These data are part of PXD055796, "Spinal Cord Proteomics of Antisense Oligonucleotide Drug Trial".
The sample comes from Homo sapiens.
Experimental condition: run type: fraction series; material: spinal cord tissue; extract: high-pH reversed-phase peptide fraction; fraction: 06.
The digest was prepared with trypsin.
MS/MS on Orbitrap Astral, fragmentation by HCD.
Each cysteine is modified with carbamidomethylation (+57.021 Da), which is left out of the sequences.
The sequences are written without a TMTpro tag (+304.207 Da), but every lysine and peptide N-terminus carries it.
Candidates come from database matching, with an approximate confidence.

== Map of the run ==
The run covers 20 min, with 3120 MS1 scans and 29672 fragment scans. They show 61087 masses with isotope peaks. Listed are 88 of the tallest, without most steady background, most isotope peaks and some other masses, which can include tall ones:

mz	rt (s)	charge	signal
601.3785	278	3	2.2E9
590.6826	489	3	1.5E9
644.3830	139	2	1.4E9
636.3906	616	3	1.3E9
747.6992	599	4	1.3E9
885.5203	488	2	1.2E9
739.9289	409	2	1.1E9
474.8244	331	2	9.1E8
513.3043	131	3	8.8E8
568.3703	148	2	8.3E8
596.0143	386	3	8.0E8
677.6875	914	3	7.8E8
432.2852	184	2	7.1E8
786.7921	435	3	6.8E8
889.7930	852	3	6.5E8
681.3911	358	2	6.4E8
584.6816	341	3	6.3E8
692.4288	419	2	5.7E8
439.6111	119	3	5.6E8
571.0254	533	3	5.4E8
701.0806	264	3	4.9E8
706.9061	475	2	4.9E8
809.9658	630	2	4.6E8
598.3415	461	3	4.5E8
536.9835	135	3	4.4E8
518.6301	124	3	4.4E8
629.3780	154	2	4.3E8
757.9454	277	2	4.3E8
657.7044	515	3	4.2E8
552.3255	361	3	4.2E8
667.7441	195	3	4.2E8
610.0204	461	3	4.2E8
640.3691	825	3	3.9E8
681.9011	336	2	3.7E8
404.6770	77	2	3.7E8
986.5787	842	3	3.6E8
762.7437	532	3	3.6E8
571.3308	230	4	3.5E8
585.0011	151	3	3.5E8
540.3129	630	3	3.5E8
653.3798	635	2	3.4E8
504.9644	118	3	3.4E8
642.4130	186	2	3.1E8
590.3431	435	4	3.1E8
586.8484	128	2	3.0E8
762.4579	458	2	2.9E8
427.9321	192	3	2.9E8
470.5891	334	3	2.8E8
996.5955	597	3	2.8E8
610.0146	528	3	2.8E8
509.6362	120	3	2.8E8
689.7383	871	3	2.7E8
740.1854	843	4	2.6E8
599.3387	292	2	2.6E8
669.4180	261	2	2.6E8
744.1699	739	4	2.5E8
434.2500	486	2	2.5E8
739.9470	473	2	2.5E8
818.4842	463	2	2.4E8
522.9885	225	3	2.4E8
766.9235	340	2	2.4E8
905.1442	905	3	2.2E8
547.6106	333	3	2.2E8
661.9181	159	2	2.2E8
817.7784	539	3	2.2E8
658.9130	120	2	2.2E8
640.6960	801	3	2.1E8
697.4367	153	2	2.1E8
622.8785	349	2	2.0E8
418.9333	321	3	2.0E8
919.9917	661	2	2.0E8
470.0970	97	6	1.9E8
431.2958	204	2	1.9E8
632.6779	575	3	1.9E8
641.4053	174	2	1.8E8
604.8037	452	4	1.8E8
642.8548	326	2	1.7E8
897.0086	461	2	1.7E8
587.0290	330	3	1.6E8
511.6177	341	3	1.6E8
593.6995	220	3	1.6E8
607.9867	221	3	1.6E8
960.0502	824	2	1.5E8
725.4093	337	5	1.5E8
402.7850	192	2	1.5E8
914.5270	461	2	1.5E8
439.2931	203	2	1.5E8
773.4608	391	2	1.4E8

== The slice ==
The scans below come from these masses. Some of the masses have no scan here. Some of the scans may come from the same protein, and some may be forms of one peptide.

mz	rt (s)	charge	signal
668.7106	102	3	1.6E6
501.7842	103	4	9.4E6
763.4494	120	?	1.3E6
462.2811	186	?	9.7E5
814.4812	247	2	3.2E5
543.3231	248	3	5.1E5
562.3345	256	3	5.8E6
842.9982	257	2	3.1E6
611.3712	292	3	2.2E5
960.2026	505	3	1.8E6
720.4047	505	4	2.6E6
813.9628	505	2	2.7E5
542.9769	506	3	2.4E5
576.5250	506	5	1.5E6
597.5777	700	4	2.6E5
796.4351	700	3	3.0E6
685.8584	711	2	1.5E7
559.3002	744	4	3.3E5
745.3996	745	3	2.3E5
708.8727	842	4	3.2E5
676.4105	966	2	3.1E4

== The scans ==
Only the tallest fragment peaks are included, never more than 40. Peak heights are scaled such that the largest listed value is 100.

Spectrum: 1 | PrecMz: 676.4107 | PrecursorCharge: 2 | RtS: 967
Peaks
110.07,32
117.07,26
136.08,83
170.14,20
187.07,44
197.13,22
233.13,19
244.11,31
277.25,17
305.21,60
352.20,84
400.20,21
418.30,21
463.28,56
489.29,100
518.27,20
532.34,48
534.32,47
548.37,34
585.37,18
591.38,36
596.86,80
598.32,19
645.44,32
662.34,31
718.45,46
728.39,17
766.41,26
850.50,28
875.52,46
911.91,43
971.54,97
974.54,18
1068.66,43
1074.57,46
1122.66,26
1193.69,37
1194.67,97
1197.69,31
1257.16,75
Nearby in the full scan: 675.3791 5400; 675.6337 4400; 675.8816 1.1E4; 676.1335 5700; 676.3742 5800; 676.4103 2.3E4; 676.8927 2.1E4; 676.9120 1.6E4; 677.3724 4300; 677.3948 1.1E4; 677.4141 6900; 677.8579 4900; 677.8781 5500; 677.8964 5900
Hits:
1. LNLAFRSAR (prob. 0.50)
2. none of these (prob. 0.50)
Protein: YTH domain-containing protein 1 (YTHDC1, Q96MU7), if the peptide is right
Marked peaks:
305.21 cleaved tag
418.30 b(1)
489.29 y(4)
532.34 b(2)
645.44 b(3)

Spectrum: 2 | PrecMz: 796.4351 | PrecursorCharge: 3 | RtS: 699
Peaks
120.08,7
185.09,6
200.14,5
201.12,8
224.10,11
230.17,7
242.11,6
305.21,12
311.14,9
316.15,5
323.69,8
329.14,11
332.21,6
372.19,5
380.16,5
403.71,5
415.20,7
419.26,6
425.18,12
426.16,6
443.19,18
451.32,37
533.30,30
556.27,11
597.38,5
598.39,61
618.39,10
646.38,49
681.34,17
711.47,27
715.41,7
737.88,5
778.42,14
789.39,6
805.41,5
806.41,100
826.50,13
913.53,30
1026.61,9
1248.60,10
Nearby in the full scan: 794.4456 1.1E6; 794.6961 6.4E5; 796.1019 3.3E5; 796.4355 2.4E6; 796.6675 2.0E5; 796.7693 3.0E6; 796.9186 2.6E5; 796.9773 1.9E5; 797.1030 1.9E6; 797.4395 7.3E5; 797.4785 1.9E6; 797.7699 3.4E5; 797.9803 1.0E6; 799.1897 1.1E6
Hits:
1. NNLCPSGSNIISN[+0.9840]LFK (prob. 0.99)
Protein: CD81 antigen (CD81, P60033)
Marked peaks:
120.08 imm. F
185.09 internal PS
201.12 internal IS
224.10 internal PSG-H2O
242.11 internal PSG
305.21 cleaved tag
316.15 internal ISN[+0.9840]
329.14 internal PSGS
372.19 internal GSNI
419.26 b(1)
443.19 internal PSGSN
451.32 y(1)
533.30 b(2)
556.27 internal PSGSNI
598.39 y(2)
618.39 a(3)
646.38 b(3)
711.47 y(3)
778.42 a(4)
789.39 b(4)-NH3
806.41 b(4)
826.50 y(4)
913.53 y(5)
1026.61 y(6)
1248.60 b(9)

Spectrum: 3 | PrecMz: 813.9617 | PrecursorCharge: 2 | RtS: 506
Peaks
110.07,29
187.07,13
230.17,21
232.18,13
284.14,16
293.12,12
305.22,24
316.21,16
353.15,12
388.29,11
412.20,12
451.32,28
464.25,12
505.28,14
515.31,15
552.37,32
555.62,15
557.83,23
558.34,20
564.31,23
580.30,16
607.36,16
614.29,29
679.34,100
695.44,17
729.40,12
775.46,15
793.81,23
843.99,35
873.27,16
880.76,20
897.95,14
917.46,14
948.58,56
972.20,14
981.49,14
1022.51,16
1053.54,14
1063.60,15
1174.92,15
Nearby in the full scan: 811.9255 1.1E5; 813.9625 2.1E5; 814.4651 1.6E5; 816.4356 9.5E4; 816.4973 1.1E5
Hits:
1. CVDPWLTK (prob. 0.95)
Protein: E3 ubiquitin-protein ligase RNF13 (RNF13, O43567)
Marked peaks:
305.22 cleaved tag
451.32 y(1)
552.37 y(2)
564.31 b(2)
679.34 b(3)
948.58 y(5)
1063.60 y(6)

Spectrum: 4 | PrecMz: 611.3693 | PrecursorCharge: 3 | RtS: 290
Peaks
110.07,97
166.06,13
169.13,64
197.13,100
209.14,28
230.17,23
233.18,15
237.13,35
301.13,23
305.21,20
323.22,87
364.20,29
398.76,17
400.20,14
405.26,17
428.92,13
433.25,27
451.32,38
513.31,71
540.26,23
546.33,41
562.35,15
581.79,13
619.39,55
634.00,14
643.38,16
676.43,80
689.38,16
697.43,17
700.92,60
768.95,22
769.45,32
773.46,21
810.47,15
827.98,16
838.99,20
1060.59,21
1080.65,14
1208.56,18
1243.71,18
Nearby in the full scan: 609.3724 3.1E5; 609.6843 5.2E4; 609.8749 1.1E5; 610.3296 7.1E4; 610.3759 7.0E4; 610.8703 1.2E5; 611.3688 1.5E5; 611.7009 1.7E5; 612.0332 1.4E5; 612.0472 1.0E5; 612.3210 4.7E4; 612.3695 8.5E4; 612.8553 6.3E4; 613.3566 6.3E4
Hits: no confident match

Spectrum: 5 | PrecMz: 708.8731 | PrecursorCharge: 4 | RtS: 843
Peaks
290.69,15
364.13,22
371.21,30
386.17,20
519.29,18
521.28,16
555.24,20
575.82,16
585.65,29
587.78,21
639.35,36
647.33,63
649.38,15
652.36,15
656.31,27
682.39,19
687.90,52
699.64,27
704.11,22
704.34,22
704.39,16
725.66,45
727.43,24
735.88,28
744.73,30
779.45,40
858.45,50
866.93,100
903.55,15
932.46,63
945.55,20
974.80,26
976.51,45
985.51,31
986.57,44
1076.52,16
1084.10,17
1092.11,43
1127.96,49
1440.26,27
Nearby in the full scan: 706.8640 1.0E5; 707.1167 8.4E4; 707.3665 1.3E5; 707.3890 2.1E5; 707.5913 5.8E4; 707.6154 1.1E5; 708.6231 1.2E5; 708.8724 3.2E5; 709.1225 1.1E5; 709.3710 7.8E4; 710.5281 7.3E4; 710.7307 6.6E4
Hits:
1. FADTRPWDPLNDMIQFEK with an M+1 precursor (prob. 0.60)
2. none of these (prob. 0.40)
Protein: Oxysterol-binding protein-related protein 8 (OSBPL8, Q9BZF1), if the peptide is right
Marked peaks:
290.69 y(2)++
647.33 b(8)++
704.11 prec-H2O++++
727.43 y(3)
866.93 b(12)++
932.46 b(13)++

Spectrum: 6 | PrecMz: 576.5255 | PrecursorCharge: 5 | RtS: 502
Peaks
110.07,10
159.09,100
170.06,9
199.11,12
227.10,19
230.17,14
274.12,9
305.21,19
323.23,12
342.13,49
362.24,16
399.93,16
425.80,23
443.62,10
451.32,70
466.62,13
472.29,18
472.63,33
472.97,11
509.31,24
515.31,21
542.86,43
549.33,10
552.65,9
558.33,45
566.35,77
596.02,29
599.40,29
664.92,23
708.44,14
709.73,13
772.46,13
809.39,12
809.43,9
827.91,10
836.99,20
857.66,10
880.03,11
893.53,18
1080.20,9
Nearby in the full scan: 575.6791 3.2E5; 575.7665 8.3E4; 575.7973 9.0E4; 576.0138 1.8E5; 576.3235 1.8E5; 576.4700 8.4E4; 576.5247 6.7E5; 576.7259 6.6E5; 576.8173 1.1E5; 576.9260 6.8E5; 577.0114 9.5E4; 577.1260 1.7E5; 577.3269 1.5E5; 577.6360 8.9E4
Hits:
1. IKPHLMSQELPEDWDK (prob. 0.99)
Protein: Protein disulfide-isomerase (P4HB, P07237)
Marked peaks:
110.07 imm. H
159.09 imm. W
199.11 internal PE-CO
227.10 internal PE
305.21 cleaved tag
342.13 internal PED
362.24 b(4)+++
399.93 b(5)+++
425.80 b(2)++
443.62 b(6)+++
451.32 y(1)
472.63 b(7)+++
515.31 b(8)+++
542.86 b(4)++
558.33 b(9)+++
566.35 y(2)
596.02 b(10)+++
599.40 b(5)++
664.92 b(6)++
708.44 b(7)++
709.73 b(13)+++
772.46 b(8)++
836.99 b(9)++
893.53 b(10)++

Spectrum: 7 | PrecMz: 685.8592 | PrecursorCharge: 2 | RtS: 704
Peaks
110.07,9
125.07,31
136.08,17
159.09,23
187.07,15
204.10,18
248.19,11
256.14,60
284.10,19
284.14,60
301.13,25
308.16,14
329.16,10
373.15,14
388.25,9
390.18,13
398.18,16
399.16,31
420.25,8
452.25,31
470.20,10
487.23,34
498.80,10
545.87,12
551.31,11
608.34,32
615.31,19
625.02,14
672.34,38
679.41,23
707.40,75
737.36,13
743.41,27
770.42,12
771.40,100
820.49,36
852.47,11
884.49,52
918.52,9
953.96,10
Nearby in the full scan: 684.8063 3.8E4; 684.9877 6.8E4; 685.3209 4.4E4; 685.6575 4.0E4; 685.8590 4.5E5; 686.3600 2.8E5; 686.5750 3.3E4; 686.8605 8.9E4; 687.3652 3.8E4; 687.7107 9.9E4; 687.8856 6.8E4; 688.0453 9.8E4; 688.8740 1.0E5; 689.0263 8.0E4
Hits:
1. M[+15.9949]YGVLPWNA (prob. 0.99)
Protein: Myelin proteolipid protein (PLP1, P60201)
Marked peaks:
136.08 imm. Y
159.09 imm. W
187.07 y(2)-NH3
204.10 y(2)
373.15 y(3)-NH3
390.18 y(3)
452.25 b(1)
470.20 y(4)-NH3
487.23 y(4)
551.31 b(2)-CH4SO
608.34 b(3)-CH4SO
615.31 b(2)
672.34 b(3)
707.40 b(4)-CH4SO
743.41 a(4)
771.40 b(4)
820.49 b(5)-CH4SO
884.49 b(5)

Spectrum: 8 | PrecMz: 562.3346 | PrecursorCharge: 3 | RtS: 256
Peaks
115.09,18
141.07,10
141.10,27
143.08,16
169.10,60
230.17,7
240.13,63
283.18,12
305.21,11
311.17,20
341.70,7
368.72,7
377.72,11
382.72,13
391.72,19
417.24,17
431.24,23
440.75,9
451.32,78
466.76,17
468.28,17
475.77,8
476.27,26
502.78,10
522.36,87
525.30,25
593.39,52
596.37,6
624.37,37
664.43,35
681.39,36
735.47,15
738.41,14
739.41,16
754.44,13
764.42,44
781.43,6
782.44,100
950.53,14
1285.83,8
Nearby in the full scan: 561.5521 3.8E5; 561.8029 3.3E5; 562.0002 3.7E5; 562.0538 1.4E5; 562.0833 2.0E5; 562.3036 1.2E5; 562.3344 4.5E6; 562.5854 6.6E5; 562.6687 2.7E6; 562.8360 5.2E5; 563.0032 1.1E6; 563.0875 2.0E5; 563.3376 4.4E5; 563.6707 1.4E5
Hits:
1. YGVGTPAAAAAK (prob. 0.99)
Protein: a variant or close relative of Elastin (ELN, P15502)
Marked peaks:
115.09 internal AA-CO
141.10 internal PA-CO
143.08 internal AA
169.10 internal PA
240.13 internal PAA
305.21 cleaved tag
311.17 internal PAAA
451.32 y(1)
468.28 b(1)
522.36 y(2)
525.30 b(2)
593.39 y(3)
596.37 a(3)
624.37 b(3)
664.43 y(4)
681.39 b(4)
735.47 y(5)
754.44 a(5)
764.42 b(5)-H2O
782.44 b(5)
950.53 b(7)

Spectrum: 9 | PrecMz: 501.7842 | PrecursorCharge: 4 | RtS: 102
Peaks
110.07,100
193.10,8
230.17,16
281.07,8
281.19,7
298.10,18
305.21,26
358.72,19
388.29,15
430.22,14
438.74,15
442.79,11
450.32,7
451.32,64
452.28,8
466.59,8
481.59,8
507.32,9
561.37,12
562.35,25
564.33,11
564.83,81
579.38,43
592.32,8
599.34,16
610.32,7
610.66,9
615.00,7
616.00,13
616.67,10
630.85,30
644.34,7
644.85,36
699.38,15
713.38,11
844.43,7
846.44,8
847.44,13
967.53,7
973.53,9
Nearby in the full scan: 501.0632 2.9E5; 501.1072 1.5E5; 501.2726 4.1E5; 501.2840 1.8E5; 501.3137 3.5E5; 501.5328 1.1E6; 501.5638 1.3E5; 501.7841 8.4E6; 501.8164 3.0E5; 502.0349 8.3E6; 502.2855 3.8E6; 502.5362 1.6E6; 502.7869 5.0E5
Hits:
1. FKEDCHQK (prob. 0.99)
Protein: CD81 antigen (CD81, P60033)
Marked peaks:
110.07 imm. H
298.10 internal CH
305.21 cleaved tag
358.72 y(3)++
430.22 y(4)-NH3++
438.74 y(4)++
442.79 b(2)++
451.32 y(1)
452.28 b(1)
507.32 b(3)++
561.37 y(2)-H2O
562.35 y(2)-NH3
564.83 b(4)++
579.38 y(2)
644.85 b(5)++
713.38 b(6)++

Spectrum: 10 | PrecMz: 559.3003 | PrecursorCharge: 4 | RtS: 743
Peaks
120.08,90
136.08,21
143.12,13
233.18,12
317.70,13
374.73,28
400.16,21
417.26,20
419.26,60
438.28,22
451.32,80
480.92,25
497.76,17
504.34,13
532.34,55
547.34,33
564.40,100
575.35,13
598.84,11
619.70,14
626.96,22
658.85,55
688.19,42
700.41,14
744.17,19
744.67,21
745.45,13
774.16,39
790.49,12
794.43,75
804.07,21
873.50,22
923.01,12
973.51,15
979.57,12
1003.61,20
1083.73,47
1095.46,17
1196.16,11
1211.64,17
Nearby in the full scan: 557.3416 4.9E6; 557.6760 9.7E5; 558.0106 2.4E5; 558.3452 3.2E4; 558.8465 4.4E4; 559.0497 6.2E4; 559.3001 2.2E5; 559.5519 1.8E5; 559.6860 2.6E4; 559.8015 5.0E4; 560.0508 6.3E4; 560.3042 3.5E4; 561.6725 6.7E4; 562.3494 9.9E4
Hits:
1. NLFDMCGISEAQLK (prob. 0.99)
Protein: Actin nucleation-promoting factor WASL (WASL, O00401)
Marked peaks:
120.08 imm. F
419.26 b(1)
451.32 y(1)
504.34 a(2)
532.34 b(2)
564.40 y(2)
575.35 y(8)++
794.43 b(4)
979.57 y(6)

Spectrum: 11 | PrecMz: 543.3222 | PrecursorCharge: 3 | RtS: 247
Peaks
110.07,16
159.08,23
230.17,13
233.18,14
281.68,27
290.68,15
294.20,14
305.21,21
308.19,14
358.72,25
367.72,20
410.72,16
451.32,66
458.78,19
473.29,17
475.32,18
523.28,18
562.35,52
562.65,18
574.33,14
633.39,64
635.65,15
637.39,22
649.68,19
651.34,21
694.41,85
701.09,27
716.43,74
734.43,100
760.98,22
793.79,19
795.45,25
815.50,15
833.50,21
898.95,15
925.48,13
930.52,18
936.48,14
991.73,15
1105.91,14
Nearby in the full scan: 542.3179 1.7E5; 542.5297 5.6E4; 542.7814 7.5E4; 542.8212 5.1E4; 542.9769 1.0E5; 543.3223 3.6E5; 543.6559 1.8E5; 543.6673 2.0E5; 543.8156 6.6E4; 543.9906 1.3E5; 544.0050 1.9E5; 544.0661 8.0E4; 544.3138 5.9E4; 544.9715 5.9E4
Hits:
1. GLSATVTGGQ[+0.9840]K (prob. 0.98)
Protein: Myelin proteolipid protein (PLP1, P60201)
Marked peaks:
159.08 internal SA
290.68 y(2)++
305.21 cleaved tag
451.32 y(1)
475.32 b(2)
562.35 b(3)
633.39 b(4)
637.39 y(3)
694.41 y(4)
716.43 b(5)-H2O
734.43 b(5)
795.45 y(5)
815.50 b(6)-H2O
833.50 b(6)

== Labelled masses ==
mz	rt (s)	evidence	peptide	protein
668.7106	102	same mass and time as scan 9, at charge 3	FKEDCHQK	CD81
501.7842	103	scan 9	FKEDCHQK	CD81
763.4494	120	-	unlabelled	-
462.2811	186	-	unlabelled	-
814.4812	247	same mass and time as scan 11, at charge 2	GLSATVTGGQ[+0.9840]K	PLP1
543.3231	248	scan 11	GLSATVTGGQ[+0.9840]K	PLP1
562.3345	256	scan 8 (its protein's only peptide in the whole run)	YGVGTPAAAAAK	a variant or close relative of ELN (rests on one peptide)
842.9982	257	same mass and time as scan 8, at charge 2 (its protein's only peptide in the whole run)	YGVGTPAAAAAK	a variant or close relative of ELN (rests on one peptide)
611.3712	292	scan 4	unlabelled	-
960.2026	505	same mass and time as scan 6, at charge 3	IKPHLMSQELPEDWDK	P4HB
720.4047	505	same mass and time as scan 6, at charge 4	IKPHLMSQELPEDWDK	P4HB
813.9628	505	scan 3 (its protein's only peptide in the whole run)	CVDPWLTK	RNF13 (rests on one peptide)
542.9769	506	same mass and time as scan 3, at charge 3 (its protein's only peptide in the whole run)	CVDPWLTK	RNF13 (rests on one peptide)
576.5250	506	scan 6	IKPHLMSQELPEDWDK	P4HB
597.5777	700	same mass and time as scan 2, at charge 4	NNLCPSGSNIISN[+0.9840]LFK	CD81
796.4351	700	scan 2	NNLCPSGSNIISN[+0.9840]LFK	CD81
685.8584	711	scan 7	M[+15.9949]YGVLPWNA	PLP1
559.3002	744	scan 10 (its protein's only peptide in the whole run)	NLFDMCGISEAQLK	WASL (rests on one peptide)
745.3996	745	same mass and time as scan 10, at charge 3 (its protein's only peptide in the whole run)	NLFDMCGISEAQLK	WASL (rests on one peptide)
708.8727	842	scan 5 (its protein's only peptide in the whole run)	FADTRPWDPLNDMIQFEK with an M+1 precursor (uncertain)	OSBPL8, if the peptide is right (rests on one peptide)
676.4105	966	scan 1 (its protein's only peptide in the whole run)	LNLAFRSAR (only a guess)	YTHDC1, if the peptide is right (rests on one peptide)

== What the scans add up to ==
- Scans 2 and 9: 2 peptides of CD81 antigen (CD81, P60033). These scans cover residues 172-193 of its 236 residues.
- Scans 7 and 11: 2 peptides of Myelin proteolipid protein (PLP1, P60201). These scans cover residues 112-122 and 206-214 of its 277 residues.